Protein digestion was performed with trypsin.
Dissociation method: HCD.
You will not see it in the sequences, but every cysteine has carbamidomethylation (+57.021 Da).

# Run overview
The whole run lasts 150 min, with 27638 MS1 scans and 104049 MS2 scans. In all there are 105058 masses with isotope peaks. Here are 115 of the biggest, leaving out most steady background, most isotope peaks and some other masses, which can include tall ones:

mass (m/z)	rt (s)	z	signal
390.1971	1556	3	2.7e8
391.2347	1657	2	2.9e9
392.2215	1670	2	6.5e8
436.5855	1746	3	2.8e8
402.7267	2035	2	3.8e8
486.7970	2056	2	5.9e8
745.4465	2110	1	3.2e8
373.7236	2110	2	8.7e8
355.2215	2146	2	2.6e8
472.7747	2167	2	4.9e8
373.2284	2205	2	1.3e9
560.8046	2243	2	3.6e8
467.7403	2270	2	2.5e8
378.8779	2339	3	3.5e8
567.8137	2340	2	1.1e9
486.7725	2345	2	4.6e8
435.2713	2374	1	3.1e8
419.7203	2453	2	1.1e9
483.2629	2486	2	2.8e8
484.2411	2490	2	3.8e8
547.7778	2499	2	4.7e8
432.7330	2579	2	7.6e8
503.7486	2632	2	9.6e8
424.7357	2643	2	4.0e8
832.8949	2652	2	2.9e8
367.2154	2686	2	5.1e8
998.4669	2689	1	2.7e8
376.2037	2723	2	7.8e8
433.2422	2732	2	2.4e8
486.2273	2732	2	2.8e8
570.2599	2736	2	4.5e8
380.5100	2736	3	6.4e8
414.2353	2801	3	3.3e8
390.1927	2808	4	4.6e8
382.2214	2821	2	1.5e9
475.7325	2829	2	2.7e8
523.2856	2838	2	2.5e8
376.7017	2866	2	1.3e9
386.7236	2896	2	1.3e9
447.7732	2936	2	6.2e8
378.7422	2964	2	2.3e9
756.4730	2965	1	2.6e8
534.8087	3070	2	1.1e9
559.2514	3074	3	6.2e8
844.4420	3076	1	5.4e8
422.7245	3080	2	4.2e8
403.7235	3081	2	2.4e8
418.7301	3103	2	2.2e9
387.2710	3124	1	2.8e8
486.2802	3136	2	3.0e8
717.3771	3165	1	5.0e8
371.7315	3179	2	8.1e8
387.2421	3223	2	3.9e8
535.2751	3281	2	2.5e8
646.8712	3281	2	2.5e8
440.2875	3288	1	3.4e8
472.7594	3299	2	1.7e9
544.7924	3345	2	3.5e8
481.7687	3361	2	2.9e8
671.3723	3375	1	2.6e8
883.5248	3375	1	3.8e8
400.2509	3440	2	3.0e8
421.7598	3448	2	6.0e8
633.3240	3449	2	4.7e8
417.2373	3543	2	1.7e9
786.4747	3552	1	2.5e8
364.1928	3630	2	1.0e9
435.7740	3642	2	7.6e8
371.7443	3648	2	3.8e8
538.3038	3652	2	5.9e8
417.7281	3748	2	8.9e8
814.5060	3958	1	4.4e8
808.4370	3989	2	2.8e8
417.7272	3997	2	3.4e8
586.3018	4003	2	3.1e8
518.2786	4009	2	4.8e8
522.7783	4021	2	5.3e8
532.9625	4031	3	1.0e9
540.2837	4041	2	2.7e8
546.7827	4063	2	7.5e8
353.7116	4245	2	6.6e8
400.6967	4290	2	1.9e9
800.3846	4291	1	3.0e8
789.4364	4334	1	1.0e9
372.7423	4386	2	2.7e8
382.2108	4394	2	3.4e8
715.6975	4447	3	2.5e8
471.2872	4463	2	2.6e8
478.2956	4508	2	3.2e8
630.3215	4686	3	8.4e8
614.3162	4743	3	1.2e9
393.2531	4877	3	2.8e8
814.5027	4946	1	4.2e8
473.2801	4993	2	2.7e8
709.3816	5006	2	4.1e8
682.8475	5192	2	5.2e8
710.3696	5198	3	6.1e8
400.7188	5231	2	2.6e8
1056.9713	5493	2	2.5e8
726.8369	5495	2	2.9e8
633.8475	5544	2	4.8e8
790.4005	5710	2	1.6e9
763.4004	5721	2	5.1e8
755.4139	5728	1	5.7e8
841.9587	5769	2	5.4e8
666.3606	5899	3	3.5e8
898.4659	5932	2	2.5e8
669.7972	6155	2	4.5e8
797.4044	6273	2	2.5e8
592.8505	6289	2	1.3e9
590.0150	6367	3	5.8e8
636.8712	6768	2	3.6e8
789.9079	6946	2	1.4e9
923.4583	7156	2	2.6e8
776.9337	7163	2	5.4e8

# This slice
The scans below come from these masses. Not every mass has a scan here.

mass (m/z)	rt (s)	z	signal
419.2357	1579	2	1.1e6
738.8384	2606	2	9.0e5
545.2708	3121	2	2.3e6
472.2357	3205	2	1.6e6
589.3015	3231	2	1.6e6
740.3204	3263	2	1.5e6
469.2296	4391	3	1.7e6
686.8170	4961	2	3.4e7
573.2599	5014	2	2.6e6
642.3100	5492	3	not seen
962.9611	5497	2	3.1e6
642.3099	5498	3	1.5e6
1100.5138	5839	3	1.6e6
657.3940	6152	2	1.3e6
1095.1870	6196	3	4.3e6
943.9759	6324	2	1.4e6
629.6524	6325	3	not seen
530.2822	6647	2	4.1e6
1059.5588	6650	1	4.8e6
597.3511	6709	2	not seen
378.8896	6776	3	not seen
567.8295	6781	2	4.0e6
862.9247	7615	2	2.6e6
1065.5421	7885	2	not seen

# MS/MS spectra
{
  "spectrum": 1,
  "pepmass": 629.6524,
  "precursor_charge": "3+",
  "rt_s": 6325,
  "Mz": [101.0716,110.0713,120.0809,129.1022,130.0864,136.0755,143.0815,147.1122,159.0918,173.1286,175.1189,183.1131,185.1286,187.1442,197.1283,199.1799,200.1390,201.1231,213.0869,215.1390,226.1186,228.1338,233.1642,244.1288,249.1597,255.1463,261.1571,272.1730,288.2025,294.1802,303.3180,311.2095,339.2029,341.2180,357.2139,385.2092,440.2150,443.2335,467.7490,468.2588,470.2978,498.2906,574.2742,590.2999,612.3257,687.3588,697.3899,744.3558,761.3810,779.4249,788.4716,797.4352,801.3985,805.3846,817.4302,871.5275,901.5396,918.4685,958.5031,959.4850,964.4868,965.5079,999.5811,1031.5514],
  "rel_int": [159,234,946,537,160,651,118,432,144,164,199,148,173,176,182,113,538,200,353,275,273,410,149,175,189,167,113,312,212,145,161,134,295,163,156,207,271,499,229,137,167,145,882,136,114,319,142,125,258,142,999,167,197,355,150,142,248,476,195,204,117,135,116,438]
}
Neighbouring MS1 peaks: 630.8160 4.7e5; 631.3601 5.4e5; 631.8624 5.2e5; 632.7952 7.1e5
Candidate: YIQENIPDLNIMGNPR (90%)
Peak assignments: 175.1189 y1, 272.1730 y2, 443.2335 y4, 574.2742 y5, 687.3588 y6, 801.3985 y7, 761.3810 b6, 255.1463 y2-NH3, 744.3558 b6-NH3, 249.1597 a2, 341.2180 LNI internal, 440.2150 NIPD internal, 101.0716 Imm-Q, 136.0755 Imm-Y

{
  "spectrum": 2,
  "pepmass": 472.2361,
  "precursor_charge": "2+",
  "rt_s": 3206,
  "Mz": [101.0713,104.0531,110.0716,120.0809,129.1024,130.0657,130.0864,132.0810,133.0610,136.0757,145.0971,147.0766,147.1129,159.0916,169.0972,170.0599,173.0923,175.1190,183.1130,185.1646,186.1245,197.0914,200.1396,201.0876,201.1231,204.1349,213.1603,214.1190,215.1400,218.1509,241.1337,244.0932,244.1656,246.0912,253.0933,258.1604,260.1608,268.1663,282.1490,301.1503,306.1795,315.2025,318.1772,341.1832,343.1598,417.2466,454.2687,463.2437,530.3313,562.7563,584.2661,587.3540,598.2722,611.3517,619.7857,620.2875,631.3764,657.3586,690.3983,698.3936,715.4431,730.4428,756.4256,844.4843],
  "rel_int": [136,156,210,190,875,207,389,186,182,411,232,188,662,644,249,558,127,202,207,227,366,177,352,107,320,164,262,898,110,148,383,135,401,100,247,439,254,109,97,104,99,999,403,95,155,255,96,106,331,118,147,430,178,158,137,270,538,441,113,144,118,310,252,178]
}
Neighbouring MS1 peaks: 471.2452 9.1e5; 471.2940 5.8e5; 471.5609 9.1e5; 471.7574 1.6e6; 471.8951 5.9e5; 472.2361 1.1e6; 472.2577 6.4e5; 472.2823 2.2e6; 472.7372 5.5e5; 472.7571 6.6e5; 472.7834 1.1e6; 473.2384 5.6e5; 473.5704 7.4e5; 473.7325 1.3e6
Candidate: MNSPELPR (90%)
Peak assignments: 175.1190 y1, 611.3517 y5, 306.1795 y5++, 246.0912 b2, 341.1832 y6-NH3++, 104.0531 Imm-M

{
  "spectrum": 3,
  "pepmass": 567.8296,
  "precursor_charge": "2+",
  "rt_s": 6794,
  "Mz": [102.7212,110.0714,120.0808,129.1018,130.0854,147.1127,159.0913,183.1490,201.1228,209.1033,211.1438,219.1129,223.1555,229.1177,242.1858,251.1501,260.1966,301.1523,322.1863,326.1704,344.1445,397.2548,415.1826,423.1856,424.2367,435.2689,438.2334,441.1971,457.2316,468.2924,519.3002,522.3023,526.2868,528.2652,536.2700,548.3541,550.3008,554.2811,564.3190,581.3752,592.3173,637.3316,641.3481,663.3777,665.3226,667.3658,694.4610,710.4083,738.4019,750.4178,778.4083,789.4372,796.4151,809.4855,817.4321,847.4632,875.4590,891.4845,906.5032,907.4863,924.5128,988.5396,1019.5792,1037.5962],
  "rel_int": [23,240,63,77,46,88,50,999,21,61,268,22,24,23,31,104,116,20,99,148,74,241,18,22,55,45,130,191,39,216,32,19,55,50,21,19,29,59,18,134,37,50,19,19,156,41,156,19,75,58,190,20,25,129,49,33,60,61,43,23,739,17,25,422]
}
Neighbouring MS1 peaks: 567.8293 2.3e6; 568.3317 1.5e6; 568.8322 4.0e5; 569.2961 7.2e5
Candidate: PLDDLIAHLK (99%)
Peak assignments: 147.1127 y1, 260.1966 y2, 397.2548 y3, 468.2924 y4, 581.3752 y5, 694.4610 y6, 809.4855 y7, 924.5128 y8, 1037.5962 y9, 519.3002 y9++, 211.1438 b2, 326.1704 b3, 441.1971 b4, 554.2811 b5, 667.3658 b6, 738.4019 b7, 875.4590 b8, 438.2334 b8++, 988.5396 b9, 129.1018 y1-H2O, 130.0854 y1-NH3, 242.1858 y2-H2O, 906.5032 y8-H2O, 907.4863 y8-NH3, 1019.5792 y9-H2O, 423.1856 b4-H2O, 536.2700 b5-H2O, 183.1490 a2, 526.2868 a5, 710.4083 a7, 847.4632 a8, 201.1228 LD-CO internal, 209.1033 AH internal, 223.1555 HL-CO internal, 229.1177 LD internal, 251.1501 HL internal, 322.1863 IAH internal, 344.1445 LDD internal, 435.2689 LIAH internal, 457.2316 LDDL internal, 110.0714 Imm-H

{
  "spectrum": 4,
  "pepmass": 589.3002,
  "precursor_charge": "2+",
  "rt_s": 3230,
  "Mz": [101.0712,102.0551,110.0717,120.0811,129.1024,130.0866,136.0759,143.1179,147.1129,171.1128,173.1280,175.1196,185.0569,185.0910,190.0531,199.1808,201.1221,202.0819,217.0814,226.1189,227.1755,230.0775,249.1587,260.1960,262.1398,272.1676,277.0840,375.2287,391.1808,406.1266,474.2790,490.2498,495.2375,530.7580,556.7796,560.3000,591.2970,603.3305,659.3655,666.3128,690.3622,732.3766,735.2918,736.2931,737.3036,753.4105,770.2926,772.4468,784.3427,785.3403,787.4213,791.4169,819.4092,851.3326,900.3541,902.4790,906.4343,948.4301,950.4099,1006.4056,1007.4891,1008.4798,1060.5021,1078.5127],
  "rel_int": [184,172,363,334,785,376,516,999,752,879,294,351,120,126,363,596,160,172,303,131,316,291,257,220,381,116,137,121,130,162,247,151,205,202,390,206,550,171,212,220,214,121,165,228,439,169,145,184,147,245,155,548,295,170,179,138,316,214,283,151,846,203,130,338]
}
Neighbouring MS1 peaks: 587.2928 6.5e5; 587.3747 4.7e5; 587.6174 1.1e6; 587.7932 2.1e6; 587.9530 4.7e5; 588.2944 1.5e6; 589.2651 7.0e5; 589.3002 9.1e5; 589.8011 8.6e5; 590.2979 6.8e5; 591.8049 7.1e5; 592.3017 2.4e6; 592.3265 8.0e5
Candidate: VATDTVSLEDK (99%)
Peak assignments: 147.1129 y1, 262.1398 y2, 391.1808 y3, 591.2970 y5, 690.3622 y6, 791.4169 y7, 906.4343 y8, 1007.4891 y9, 1078.5127 y10, 171.1128 b2, 787.4213 b8, 129.1024 y1-H2O, 130.0866 y1-NH3, 495.2375 y9-H2O++, 1060.5021 y10-H2O, 530.7580 y10-H2O++, 143.1179 a2, 102.0551 Imm-E

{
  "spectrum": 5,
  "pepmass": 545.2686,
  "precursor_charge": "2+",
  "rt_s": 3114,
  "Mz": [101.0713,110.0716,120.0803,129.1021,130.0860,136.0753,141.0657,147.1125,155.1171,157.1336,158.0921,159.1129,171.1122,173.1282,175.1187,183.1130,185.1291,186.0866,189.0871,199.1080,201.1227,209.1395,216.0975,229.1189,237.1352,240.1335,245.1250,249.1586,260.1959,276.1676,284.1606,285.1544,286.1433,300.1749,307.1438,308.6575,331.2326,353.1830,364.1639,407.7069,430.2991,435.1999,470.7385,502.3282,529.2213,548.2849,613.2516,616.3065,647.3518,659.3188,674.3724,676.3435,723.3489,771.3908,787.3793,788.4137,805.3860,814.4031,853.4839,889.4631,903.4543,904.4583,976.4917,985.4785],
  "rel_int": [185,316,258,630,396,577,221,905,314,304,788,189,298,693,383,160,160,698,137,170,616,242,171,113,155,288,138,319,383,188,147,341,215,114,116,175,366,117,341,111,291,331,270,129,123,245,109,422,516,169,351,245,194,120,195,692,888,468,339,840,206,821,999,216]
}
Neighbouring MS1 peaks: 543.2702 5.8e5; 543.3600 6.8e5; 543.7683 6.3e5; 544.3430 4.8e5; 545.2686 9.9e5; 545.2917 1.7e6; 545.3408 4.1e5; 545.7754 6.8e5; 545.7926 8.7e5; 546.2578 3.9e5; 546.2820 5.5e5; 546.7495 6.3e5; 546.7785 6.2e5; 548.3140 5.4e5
Candidate: NAVEQLAGCK (99%)
Peak assignments: 147.1125 y1, 307.1438 y2, 364.1639 y3, 435.1999 y4, 548.2849 y5, 676.3435 y6, 805.3860 y7, 904.4583 y8, 186.0866 b2, 285.1544 b3, 129.1021 y1-H2O, 130.0860 y1-NH3, 659.3188 y6-NH3, 787.3793 y7-H2O, 158.0921 a2, 101.0713 Imm-Q

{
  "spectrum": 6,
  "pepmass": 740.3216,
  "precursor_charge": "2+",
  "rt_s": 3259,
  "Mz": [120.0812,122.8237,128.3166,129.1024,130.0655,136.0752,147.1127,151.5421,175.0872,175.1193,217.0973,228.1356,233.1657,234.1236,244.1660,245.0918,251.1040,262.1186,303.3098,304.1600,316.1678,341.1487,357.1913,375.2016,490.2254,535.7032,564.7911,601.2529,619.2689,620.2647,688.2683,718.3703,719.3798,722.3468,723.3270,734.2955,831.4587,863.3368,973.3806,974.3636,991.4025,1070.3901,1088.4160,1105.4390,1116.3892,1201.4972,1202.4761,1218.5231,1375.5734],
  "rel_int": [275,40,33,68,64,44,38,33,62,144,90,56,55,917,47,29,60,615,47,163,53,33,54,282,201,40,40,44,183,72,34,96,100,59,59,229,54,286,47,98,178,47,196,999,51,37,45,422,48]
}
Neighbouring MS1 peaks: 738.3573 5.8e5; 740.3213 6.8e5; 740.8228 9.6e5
Candidate: NFINQEDEGEER (99%)
Peak assignments: 175.1193 y1, 304.1600 y2, 490.2254 y4, 619.2689 y5, 734.2955 y6, 863.3368 y7, 991.4025 y8, 1105.4390 y9, 1218.5231 y10, 262.1186 b2, 375.2016 b3, 601.2529 y5-H2O, 974.3636 y8-NH3, 1088.4160 y9-NH3, 1201.4972 y10-NH3, 245.0918 b2-NH3, 357.1913 b3-H2O, 973.3806 b8-NH3, 234.1236 a2, 228.1356 IN internal, 120.0812 Imm-F

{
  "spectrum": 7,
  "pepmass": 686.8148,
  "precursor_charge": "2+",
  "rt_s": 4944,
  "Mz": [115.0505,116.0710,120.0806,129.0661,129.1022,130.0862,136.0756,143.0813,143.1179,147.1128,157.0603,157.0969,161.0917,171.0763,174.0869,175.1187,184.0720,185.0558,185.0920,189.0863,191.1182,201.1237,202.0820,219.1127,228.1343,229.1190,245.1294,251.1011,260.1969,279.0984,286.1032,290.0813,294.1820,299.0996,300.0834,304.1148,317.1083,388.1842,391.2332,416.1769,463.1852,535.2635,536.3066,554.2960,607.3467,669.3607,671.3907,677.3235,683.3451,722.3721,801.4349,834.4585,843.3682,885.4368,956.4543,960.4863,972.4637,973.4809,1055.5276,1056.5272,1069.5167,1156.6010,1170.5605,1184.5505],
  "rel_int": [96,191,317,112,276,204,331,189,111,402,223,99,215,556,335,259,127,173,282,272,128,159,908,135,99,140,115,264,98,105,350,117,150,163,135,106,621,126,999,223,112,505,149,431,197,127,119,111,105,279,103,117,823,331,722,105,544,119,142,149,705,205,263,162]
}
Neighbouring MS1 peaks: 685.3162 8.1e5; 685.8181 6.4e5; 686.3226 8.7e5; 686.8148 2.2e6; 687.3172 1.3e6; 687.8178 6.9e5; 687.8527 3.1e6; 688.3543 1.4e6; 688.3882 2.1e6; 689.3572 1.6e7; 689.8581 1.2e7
Candidate: STDPSYDAFLEK (98%)
Peak assignments: 147.1128 y1, 536.3066 y4, 607.3467 y5, 722.3721 y6, 885.4368 y7, 972.4637 y8, 1069.5167 y9, 535.2635 y9++, 1184.5505 y10, 189.0863 b2, 304.1148 b3, 129.1022 y1-H2O, 130.0862 y1-NH3, 171.0763 b2-H2O, 286.1032 b3-H2O, 161.0917 a2, 463.1852 DPSY internal, 120.0806 Imm-F, 136.0756 Imm-Y

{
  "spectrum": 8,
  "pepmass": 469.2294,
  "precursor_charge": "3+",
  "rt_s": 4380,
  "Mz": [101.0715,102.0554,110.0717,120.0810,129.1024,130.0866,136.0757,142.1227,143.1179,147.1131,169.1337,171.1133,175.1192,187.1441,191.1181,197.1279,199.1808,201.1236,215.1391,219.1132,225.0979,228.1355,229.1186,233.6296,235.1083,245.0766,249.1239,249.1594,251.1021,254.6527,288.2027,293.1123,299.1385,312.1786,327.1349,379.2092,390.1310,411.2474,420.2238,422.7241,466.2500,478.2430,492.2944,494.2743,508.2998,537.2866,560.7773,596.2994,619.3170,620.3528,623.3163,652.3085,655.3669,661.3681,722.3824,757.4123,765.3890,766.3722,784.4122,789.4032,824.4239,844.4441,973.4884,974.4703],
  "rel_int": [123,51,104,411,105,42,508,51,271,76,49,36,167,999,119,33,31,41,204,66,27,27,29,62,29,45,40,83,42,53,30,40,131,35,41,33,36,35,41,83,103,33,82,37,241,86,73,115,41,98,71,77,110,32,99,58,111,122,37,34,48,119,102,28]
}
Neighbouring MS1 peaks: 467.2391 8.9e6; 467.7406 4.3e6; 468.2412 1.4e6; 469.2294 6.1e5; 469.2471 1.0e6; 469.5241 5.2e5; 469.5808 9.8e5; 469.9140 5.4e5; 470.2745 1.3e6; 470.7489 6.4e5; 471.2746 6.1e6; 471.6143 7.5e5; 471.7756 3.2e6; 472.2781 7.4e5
Candidate: TIEDYEFPVHR (99%)
Peak assignments: 175.1192 y1, 312.1786 y2, 411.2474 y3, 508.2998 y4, 254.6527 y4++, 655.3669 y5, 784.4122 y6, 215.1391 b2, 197.1279 b2-H2O, 187.1441 a2, 245.0766 ED internal, 293.1123 YE internal, 102.0554 Imm-E, 110.0717 Imm-H, 120.0810 Imm-F, 136.0757 Imm-Y

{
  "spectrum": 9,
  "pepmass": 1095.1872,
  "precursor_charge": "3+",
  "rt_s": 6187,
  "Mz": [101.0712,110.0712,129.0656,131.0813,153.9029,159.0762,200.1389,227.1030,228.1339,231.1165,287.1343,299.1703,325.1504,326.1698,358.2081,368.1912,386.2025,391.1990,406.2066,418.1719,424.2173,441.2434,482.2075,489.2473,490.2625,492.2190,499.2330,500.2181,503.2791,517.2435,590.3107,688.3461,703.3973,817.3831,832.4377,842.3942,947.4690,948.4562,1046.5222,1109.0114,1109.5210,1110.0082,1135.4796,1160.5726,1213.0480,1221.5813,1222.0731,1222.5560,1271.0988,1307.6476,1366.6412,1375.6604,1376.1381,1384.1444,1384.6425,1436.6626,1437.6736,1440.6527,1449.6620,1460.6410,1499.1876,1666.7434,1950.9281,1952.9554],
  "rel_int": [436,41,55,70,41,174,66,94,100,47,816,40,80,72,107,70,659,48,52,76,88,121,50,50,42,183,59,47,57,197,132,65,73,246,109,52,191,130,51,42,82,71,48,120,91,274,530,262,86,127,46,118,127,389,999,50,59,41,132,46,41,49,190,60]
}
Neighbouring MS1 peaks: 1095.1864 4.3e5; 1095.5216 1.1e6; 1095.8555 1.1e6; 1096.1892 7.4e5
Candidate: SAQVMPEVPQHEPSTTQEFNVDELSNELK (99%)
Peak assignments: 503.2791 y4, 590.3107 y5, 703.3973 y6, 832.4377 y7, 947.4690 y8, 1046.5222 y9, 1160.5726 y10, 1307.6476 y11, 1436.6626 y12, 1950.9281 y17, 1109.0114 y19++, 1221.5813 y21++, 1271.0988 y22++, 1384.1444 y24++, 1449.6620 y25++, 1499.1876 y26++, 159.0762 b2, 287.1343 b3, 386.2025 b4, 517.2435 b5, 842.3942 b8, 1213.0480 y21-NH3++, 1375.6604 y24-NH3++, 1440.6527 y25-H2O++, 368.1912 b4-H2O, 499.2330 b5-H2O, 500.2181 b5-NH3, 131.0813 a2, 358.2081 a4, 489.2473 a5, 200.1389 QV-CO internal, 227.1030 PE internal, 228.1339 QV internal, 231.1165 VM internal, 299.1703 AQV internal, 326.1698 PEV internal, 492.2190 PQHE internal, 101.0712 Imm-Q, 110.0712 Imm-H, 1109.5210 y19++ iso1, 1222.0731 y21++ iso1, 1384.6425 y24++ iso1, 1437.6736 y12 iso1

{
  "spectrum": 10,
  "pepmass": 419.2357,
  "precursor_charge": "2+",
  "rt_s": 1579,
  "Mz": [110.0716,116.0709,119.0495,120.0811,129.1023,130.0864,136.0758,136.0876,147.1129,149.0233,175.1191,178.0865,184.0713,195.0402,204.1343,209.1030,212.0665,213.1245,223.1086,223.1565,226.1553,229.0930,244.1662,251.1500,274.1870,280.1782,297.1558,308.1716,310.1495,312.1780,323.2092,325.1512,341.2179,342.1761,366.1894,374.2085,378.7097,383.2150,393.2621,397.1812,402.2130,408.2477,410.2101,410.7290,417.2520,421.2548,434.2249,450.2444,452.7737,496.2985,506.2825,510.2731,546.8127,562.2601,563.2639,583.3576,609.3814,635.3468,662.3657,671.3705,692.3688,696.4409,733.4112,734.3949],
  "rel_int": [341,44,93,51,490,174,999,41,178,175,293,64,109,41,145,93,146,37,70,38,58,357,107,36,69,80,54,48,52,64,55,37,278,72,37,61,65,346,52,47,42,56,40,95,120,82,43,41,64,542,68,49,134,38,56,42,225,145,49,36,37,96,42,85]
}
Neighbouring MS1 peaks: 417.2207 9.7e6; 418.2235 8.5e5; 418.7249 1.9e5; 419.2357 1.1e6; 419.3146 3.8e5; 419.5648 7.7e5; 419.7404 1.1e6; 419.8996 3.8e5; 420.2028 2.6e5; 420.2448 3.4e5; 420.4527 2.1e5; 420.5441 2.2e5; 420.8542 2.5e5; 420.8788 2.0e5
Candidate: NNILAHR (99%)
Peak assignments: 175.1191 y1, 312.1780 y2, 383.2150 y3, 496.2985 y4, 609.3814 y5, 229.0930 b2, 342.1761 b3, 366.1894 y3-NH3, 212.0665 b2-NH3, 325.1512 b3-NH3, 410.7290 precursor-NH3++, 341.2179 NIL internal, 110.0716 Imm-H

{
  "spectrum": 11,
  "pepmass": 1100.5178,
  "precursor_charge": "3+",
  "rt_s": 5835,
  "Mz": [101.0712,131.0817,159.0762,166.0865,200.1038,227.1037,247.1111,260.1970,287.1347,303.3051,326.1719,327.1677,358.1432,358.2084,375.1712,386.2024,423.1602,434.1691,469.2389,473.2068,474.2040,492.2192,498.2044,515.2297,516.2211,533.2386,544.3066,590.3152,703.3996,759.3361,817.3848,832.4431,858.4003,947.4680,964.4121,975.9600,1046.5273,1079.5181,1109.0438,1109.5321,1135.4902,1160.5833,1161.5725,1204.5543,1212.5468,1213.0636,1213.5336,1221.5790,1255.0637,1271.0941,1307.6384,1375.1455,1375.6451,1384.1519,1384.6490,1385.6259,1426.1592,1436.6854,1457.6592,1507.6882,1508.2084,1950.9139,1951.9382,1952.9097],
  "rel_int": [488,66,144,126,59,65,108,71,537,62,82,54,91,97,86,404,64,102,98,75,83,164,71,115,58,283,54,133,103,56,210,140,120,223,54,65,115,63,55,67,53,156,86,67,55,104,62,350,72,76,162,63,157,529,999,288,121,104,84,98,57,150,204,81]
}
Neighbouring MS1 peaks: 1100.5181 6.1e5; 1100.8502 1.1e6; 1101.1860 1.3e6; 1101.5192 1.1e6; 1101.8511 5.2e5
Against scan 9, this peptide measures about 15.99 Da heavier. The peaks in common include that scan's y9, y10, y11, y12, y17, y21++, y22++ and y24++. Shifted by that mass, divided by the ion's charge: that scan's b5 to 533.2386, b8 to 858.4003, y25++ to 1457.6592.
Candidate: SAQVM[Oxidation]PEVPQHEPSTTQEFNVDELSNELK (99%)
Peak assignments: 260.1970 y2, 590.3152 y5, 703.3996 y6, 832.4431 y7, 947.4680 y8, 1046.5273 y9, 1160.5833 y10, 1307.6384 y11, 1436.6854 y12, 1950.9139 y17, 975.9600 y17++, 1221.5790 y21++, 1271.0941 y22++, 1384.1519 y24++, 1457.6592 y25++, 159.0762 b2, 287.1347 b3, 386.2024 b4, 533.2386 b5, 759.3361 b7, 858.4003 b8, 1213.0636 y21-NH3++, 1375.1455 y24-H2O++, 1375.6451 y24-NH3++, 469.2389 b5-CH4SO, 515.2297 b5-H2O, 516.2211 b5-NH3, 131.0817 a2, 358.2084 a4, 200.1038 AQ internal, 227.1037 PE internal, 247.1111 VM[Oxidation] internal, 326.1719 PEV internal, 375.1712 QVM[Oxidation] internal, 473.2068 VM[Oxidation]PE internal, 492.2192 PQHE internal, 101.0712 Imm-Q, 1384.6490 y24++ iso1

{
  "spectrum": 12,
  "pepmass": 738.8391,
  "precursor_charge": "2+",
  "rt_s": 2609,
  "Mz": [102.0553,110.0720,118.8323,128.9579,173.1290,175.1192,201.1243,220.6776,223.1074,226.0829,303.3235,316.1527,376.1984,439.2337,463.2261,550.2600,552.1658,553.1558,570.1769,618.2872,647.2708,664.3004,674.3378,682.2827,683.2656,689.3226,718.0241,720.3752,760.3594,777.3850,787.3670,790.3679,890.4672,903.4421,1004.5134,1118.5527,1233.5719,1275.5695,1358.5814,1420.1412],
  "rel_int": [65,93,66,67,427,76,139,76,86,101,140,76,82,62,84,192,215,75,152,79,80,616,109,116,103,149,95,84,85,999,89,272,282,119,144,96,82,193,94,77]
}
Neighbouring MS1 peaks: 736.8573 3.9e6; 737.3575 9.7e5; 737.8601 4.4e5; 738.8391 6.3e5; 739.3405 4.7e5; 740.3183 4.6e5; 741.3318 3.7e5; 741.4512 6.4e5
Candidate: ENDNNIINSSSNR (99%)
Peak assignments: 175.1192 y1, 376.1984 y3, 463.2261 y4, 550.2600 y5, 664.3004 y6, 777.3850 y7, 890.4672 y8, 1004.5134 y9, 1118.5527 y10, 1233.5719 y11, 647.2708 y6-NH3, 760.3594 y7-NH3, 226.0829 b2-H2O, 570.1769 b5-NH3, 682.2827 b6-H2O, 683.2656 b6-NH3, 102.0553 a1
Apparently also in the isolation window: TVDEQITANENNK, 2+, precursor 738.35. Ions: 201.1243 b2, 316.1527 b3, 618.2872 y5, 689.3226 y6, 790.3679 y7

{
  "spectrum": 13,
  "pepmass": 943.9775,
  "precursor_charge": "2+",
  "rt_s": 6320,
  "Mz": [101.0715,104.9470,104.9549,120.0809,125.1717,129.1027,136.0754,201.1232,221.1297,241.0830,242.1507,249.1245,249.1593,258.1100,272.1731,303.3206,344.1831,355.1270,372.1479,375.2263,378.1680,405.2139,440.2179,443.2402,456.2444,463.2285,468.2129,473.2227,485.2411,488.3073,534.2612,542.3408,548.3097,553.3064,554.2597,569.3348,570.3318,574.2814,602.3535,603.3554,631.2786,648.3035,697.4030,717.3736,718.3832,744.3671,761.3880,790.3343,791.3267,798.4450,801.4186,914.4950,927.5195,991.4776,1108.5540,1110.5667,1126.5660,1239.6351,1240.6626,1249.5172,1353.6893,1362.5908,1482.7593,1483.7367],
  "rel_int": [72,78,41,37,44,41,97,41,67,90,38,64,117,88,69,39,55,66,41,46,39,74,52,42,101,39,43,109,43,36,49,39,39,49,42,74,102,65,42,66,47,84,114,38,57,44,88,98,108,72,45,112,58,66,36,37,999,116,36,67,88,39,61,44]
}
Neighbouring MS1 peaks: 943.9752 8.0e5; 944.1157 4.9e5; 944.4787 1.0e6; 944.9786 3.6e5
Same neutral mass as scan 1, in a different charge state and at about the same time. Recurring here: that scan's b6, y2, y4 and y5.
Candidate: YIQENIPDLNIMGNPR (99%)
Peak assignments: 272.1731 y2, 443.2402 y4, 574.2814 y5, 801.4186 y7, 914.4950 y8, 1126.5660 y10, 1353.6893 y12, 1482.7593 y13, 405.2139 b3, 534.2612 b4, 648.3035 b5, 761.3880 b6, 1108.5540 y10-H2O, 631.2786 b5-NH3, 744.3671 b6-NH3, 1483.7367 b13-H2O, 249.1593 a2, 242.1507 IQ internal, 258.1100 QE internal, 440.2179 NIPD internal, 485.2411 IQEN internal, 553.3064 PDLNI internal, 101.0715 Imm-Q, 136.0754 Imm-Y

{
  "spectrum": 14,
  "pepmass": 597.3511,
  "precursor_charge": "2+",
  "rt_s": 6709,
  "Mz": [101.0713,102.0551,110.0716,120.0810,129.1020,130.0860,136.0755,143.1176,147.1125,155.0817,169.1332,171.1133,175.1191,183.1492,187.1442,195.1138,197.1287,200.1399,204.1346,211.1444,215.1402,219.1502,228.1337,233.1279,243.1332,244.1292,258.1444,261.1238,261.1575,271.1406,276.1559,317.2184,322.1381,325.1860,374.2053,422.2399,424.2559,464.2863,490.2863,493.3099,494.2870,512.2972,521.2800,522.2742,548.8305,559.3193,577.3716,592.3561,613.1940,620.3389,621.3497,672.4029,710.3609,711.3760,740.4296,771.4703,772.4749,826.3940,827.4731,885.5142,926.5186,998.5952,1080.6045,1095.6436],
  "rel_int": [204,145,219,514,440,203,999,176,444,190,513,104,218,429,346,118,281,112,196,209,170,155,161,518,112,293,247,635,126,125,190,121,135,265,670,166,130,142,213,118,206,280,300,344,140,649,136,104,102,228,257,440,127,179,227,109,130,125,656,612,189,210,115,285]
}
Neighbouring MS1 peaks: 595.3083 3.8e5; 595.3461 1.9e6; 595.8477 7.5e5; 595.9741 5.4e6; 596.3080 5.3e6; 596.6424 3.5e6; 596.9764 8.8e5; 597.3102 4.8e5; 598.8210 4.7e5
Candidate: LGPVSYLFLGK (99%)
Peak assignments: 147.1125 y1, 204.1346 y2, 317.2184 y3, 464.2863 y4, 577.3716 y5, 740.4296 y6, 827.4731 y7, 512.2972 y9++, 1080.6045 y10, 171.1133 b2, 129.1020 y1-H2O, 130.0860 y1-NH3, 143.1176 a2, 120.0810 Imm-F, 136.0755 Imm-Y

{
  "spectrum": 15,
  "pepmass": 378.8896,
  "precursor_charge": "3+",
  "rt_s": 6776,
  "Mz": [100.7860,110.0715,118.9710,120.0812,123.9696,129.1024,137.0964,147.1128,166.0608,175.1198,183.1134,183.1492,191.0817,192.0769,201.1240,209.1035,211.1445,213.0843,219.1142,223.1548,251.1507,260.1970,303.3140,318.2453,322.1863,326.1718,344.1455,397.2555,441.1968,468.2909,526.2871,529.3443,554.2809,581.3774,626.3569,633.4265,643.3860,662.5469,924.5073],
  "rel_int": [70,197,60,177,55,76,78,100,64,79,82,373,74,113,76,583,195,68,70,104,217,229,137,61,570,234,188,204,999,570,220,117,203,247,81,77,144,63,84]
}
The same neutral mass as scan 3, in a different charge state and at about the same time. The peaks in common include that scan's b4, b5, y1, y2, y3, y4, y5 and y8.
Candidate: PLDDLIAHLK (99%)
Peak assignments: 147.1128 y1, 260.1970 y2, 397.2555 y3, 468.2909 y4, 581.3774 y5, 924.5073 y8, 211.1445 b2, 326.1718 b3, 441.1968 b4, 554.2809 b5, 129.1024 y1-H2O, 183.1492 a2, 526.2871 a5, 209.1035 AH internal, 223.1548 HL-CO internal, 251.1507 HL internal, 322.1863 IAH internal, 344.1455 LDD internal, 110.0715 Imm-H

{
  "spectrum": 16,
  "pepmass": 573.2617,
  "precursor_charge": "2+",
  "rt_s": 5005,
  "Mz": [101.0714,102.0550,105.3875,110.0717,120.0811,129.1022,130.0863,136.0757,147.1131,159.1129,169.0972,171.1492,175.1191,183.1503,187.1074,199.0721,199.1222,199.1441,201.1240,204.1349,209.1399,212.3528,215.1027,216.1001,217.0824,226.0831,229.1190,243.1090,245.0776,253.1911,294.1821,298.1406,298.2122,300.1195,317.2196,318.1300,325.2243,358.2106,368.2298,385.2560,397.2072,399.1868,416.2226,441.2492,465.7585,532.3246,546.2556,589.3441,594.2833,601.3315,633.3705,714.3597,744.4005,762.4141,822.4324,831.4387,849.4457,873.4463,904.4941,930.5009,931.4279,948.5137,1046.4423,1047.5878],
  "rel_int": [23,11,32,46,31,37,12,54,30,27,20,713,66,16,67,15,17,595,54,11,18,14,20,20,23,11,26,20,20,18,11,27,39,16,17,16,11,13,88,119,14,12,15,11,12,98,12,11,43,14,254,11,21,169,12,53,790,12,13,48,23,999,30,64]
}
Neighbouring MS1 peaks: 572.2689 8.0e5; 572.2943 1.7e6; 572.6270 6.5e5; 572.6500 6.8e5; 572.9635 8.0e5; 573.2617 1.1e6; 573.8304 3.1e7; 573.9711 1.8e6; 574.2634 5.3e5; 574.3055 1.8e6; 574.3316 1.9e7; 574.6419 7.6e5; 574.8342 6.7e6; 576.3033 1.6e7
Candidate: VDGCCIFFK (90%)
Peak assignments: 147.1131 y1, 294.1821 y2, 441.2492 y3, 714.3597 y5, 1046.4423 y8, 215.1027 b2, 129.1022 y1-H2O, 130.0863 y1-NH3, 187.1074 a2, 120.0811 Imm-F

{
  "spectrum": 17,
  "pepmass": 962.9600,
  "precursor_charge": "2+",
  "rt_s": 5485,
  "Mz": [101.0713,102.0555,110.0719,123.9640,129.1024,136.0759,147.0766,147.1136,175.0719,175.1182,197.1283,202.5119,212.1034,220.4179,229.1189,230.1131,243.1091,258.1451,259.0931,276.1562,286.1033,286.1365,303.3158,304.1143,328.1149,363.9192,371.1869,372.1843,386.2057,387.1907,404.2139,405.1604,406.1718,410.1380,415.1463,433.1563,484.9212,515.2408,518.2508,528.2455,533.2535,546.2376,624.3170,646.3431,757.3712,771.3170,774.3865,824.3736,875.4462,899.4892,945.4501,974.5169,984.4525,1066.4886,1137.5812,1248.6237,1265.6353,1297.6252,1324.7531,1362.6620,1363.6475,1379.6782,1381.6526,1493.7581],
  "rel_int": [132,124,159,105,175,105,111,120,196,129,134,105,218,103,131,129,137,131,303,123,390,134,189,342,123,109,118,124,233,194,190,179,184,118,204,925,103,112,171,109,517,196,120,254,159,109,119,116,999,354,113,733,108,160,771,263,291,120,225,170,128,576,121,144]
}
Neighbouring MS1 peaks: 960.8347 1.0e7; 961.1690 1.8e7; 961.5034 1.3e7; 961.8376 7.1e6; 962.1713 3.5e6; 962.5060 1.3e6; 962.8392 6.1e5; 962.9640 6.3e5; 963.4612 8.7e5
Candidate: SSEEINQYVTQIEQEK (99%)
Peak assignments: 147.1136 y1, 276.1562 y2, 404.2139 y3, 533.2535 y4, 646.3431 y5, 774.3865 y6, 875.4462 y7, 974.5169 y8, 1137.5812 y9, 1265.6353 y10, 1379.6782 y11, 175.0719 b2, 304.1143 b3, 433.1563 b4, 546.2376 b5, 129.1024 y1-H2O, 258.1451 y2-H2O, 386.2057 y3-H2O, 387.1907 y3-NH3, 515.2408 y4-H2O, 757.3712 y6-NH3, 1248.6237 y10-NH3, 624.3170 y10-H2O++, 1362.6620 y11-NH3, 286.1033 b3-H2O, 415.1463 b4-H2O, 771.3170 b7-NH3, 147.0766 a2, 405.1604 a4, 212.1034 TQ-H2O internal, 230.1131 TQ internal, 243.1091 NQ internal, 259.0931 EE internal, 406.1718 NQY internal, 101.0713 Imm-Q, 102.0555 Imm-E, 136.0759 Imm-Y

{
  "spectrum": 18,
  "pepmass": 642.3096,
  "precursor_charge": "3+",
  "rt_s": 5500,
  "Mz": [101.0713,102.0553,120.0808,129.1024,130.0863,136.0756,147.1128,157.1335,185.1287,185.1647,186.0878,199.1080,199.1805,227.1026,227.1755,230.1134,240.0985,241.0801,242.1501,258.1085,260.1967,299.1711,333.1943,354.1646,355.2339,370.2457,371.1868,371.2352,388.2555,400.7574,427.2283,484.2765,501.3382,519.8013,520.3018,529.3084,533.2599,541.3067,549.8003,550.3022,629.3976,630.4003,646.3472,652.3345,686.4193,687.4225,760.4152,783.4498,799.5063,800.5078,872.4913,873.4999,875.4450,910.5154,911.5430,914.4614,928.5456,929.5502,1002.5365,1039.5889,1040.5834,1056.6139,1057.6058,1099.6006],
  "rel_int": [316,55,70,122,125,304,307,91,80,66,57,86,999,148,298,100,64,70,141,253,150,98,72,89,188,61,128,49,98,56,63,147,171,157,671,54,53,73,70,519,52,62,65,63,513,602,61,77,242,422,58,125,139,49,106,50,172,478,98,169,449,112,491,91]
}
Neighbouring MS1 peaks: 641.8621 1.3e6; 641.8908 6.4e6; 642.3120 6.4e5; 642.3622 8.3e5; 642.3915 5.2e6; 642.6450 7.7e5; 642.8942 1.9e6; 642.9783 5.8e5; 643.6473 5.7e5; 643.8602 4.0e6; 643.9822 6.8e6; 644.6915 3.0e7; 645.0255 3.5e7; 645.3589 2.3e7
The same neutral mass as scan 17, at another charge and at about the same time. The peaks in common include that scan's y1, y4, y5 and y7.
Candidate: SSEEINQYVTQIEQEK (65%)
Peak assignments: 147.1128 y1, 533.2599 y4, 646.3472 y5, 875.4450 y7, 129.1024 y1-H2O, 130.0863 y1-NH3, 101.0713 Imm-Q, 102.0553 Imm-E, 136.0756 Imm-Y

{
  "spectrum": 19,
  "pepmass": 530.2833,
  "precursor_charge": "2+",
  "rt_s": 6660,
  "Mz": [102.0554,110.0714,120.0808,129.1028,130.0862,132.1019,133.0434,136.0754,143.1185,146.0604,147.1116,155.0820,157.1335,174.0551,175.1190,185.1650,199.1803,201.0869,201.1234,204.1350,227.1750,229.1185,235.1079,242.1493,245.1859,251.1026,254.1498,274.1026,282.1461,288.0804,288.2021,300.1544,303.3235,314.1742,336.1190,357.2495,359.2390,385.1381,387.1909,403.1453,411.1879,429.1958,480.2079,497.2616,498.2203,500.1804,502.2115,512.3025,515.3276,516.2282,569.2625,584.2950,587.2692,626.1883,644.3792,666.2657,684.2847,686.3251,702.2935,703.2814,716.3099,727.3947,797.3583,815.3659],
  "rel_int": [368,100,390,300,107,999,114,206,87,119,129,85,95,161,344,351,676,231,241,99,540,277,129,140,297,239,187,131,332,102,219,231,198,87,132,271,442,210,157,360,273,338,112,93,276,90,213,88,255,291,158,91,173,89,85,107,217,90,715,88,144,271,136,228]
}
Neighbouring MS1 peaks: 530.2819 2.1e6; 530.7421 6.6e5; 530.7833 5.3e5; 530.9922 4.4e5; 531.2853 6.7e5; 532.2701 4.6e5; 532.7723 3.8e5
Candidate: EAVESADLIL (99%)
Peak assignments: 132.1019 y1, 245.1859 y2, 201.0869 b2, 300.1544 b3, 429.1958 b4, 516.2282 b5, 587.2692 b6, 702.2935 b7, 815.3659 b8, 227.1750 y2-H2O, 282.1461 b3-H2O, 411.1879 b4-H2O, 498.2203 b5-H2O, 569.2625 b6-H2O, 684.2847 b7-H2O, 797.3583 b8-H2O, 102.0554 a1, 274.1026 SAD internal, 403.1453 ESAD internal

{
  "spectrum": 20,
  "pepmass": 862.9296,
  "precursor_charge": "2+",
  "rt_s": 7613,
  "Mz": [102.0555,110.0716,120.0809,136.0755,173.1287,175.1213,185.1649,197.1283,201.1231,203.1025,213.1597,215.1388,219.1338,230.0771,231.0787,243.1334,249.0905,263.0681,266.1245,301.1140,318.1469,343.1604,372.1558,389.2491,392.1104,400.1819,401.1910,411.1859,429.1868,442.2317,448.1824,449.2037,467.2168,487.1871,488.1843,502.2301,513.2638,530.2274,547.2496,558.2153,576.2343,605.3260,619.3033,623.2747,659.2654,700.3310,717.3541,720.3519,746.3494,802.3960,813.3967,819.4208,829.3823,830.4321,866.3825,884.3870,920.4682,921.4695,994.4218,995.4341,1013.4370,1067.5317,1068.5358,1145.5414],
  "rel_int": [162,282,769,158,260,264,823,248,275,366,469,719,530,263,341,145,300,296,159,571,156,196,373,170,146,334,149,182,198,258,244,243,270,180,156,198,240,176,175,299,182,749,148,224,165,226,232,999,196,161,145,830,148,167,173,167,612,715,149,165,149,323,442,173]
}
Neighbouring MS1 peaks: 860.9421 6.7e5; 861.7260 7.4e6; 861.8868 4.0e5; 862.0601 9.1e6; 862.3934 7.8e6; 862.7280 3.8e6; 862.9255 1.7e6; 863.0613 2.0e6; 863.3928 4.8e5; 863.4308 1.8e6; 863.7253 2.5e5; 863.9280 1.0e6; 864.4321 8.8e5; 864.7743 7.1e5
Candidate: VINDAFGIEEGLM[Oxidation]TTV (99%)
Peak assignments: 219.1338 y2, 467.2168 y4, 213.1597 b2, 442.2317 b4, 513.2638 b5, 717.3541 b7, 830.4321 b8, 1145.5414 b11, 201.1231 y2-H2O, 449.2037 y4-H2O, 619.3033 y6-H2O, 700.3310 b7-NH3, 185.1649 a2, 301.1140 NDA internal, 318.1469 GLM[Oxidation] internal, 343.1604 IND internal, 448.1824 NDAF internal, 102.0555 Imm-E, 120.0809 Imm-F

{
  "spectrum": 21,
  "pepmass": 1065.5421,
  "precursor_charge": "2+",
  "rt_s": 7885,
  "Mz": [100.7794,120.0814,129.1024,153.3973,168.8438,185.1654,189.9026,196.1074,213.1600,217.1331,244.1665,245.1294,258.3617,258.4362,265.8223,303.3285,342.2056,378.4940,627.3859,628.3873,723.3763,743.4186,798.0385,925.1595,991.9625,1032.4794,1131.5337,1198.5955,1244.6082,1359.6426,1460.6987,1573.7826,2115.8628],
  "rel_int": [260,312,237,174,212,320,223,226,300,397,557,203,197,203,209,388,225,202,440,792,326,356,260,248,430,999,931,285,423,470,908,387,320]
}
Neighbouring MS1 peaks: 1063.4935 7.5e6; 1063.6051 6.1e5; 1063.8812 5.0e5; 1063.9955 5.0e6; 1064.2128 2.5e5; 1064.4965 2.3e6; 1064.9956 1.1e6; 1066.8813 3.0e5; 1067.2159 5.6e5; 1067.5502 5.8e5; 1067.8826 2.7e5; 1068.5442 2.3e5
Candidate: VLENTLTDIVCELSNANPK (99%)
Peak assignments: 244.1665 y2, 743.4186 y7, 1032.4794 y9, 1131.5337 y10, 1244.6082 y11, 1359.6426 y12, 1460.6987 y13, 1573.7826 y14, 213.1600 b2, 342.2056 b3, 129.1024 y1-H2O, 185.1654 a2

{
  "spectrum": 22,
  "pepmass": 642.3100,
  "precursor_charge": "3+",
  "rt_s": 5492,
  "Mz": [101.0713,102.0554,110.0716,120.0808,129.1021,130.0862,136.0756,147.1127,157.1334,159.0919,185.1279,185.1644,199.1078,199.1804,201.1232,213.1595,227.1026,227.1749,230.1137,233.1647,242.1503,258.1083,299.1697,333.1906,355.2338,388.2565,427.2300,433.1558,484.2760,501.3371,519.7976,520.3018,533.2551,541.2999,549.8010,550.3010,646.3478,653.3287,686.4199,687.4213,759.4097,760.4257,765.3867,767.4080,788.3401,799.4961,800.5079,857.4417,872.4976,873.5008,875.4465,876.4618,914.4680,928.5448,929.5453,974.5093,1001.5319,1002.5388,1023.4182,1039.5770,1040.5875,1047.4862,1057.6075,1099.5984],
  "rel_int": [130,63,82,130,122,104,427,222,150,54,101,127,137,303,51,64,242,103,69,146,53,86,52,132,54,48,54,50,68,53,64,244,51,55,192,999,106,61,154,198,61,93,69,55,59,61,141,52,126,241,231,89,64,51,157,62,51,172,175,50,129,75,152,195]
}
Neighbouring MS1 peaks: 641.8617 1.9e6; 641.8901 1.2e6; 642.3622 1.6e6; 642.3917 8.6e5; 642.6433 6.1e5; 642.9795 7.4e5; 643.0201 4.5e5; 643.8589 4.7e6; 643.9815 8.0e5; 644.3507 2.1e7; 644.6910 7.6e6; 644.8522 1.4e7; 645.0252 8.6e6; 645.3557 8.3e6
Same neutral mass as scan 17, at another charge and at about the same time. Recurring here: scan 17's b4, y1, y4, y7 and y8.
Candidate: SSEEINQYVTQIEQEK (90%)
Peak assignments: 147.1127 y1, 533.2551 y4, 875.4465 y7, 974.5093 y8, 433.1558 b4, 788.3401 b7, 129.1021 y1-H2O, 130.0862 y1-NH3, 857.4417 y7-H2O, 101.0713 Imm-Q, 102.0554 Imm-E, 136.0756 Imm-Y

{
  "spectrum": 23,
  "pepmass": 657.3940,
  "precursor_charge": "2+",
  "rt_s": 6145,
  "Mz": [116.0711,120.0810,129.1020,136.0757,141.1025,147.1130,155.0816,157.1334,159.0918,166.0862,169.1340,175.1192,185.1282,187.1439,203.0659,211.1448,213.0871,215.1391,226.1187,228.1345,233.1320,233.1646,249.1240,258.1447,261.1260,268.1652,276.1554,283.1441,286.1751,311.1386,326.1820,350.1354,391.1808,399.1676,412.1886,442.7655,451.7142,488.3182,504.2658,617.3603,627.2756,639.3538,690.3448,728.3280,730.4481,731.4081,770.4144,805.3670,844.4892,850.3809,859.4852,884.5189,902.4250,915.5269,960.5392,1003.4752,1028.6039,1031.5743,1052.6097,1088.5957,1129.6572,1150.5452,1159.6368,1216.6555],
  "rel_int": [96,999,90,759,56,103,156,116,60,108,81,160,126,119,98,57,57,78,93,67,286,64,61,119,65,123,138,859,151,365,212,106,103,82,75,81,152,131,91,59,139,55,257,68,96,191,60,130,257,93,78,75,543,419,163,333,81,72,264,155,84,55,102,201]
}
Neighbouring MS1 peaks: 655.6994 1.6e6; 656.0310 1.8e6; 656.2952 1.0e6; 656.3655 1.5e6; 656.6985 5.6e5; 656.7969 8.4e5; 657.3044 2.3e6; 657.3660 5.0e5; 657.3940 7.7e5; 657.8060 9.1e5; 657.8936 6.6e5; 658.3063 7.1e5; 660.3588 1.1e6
Candidate: ALTIAIQDSLIR (99%)
Peak assignments: 175.1192 y1, 488.3182 y4, 731.4081 y6, 844.4892 y7, 915.5269 y8, 1028.6039 y9, 1129.6572 y10, 185.1282 b2, 286.1751 b3, 268.1652 b3-H2O, 157.1334 a2

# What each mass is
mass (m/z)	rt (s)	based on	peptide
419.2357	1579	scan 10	NNILAHR
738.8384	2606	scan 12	ENDNNIINSSSNR
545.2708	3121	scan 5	NAVEQLAGCK
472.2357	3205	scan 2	MNSPELPR
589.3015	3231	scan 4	VATDTVSLEDK
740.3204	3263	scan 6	NFINQEDEGEER
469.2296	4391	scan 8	TIEDYEFPVHR
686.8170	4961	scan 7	STDPSYDAFLEK
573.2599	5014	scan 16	VDGCCIFFK
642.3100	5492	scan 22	SSEEINQYVTQIEQEK
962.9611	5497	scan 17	SSEEINQYVTQIEQEK
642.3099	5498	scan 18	SSEEINQYVTQIEQEK (uncertain)
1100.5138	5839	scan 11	SAQVM[Oxidation]PEVPQHEPSTTQEFNVDELSNELK
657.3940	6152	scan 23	ALTIAIQDSLIR
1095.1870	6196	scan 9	SAQVMPEVPQHEPSTTQEFNVDELSNELK
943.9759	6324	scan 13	YIQENIPDLNIMGNPR
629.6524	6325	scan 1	YIQENIPDLNIMGNPR
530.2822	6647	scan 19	EAVESADLIL
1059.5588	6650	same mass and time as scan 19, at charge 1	EAVESADLIL
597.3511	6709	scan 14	LGPVSYLFLGK
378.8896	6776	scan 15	PLDDLIAHLK
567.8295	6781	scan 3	PLDDLIAHLK
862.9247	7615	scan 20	VINDAFGIEEGLM[Oxidation]TTV
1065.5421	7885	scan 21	VLENTLTDIVCELSNANPK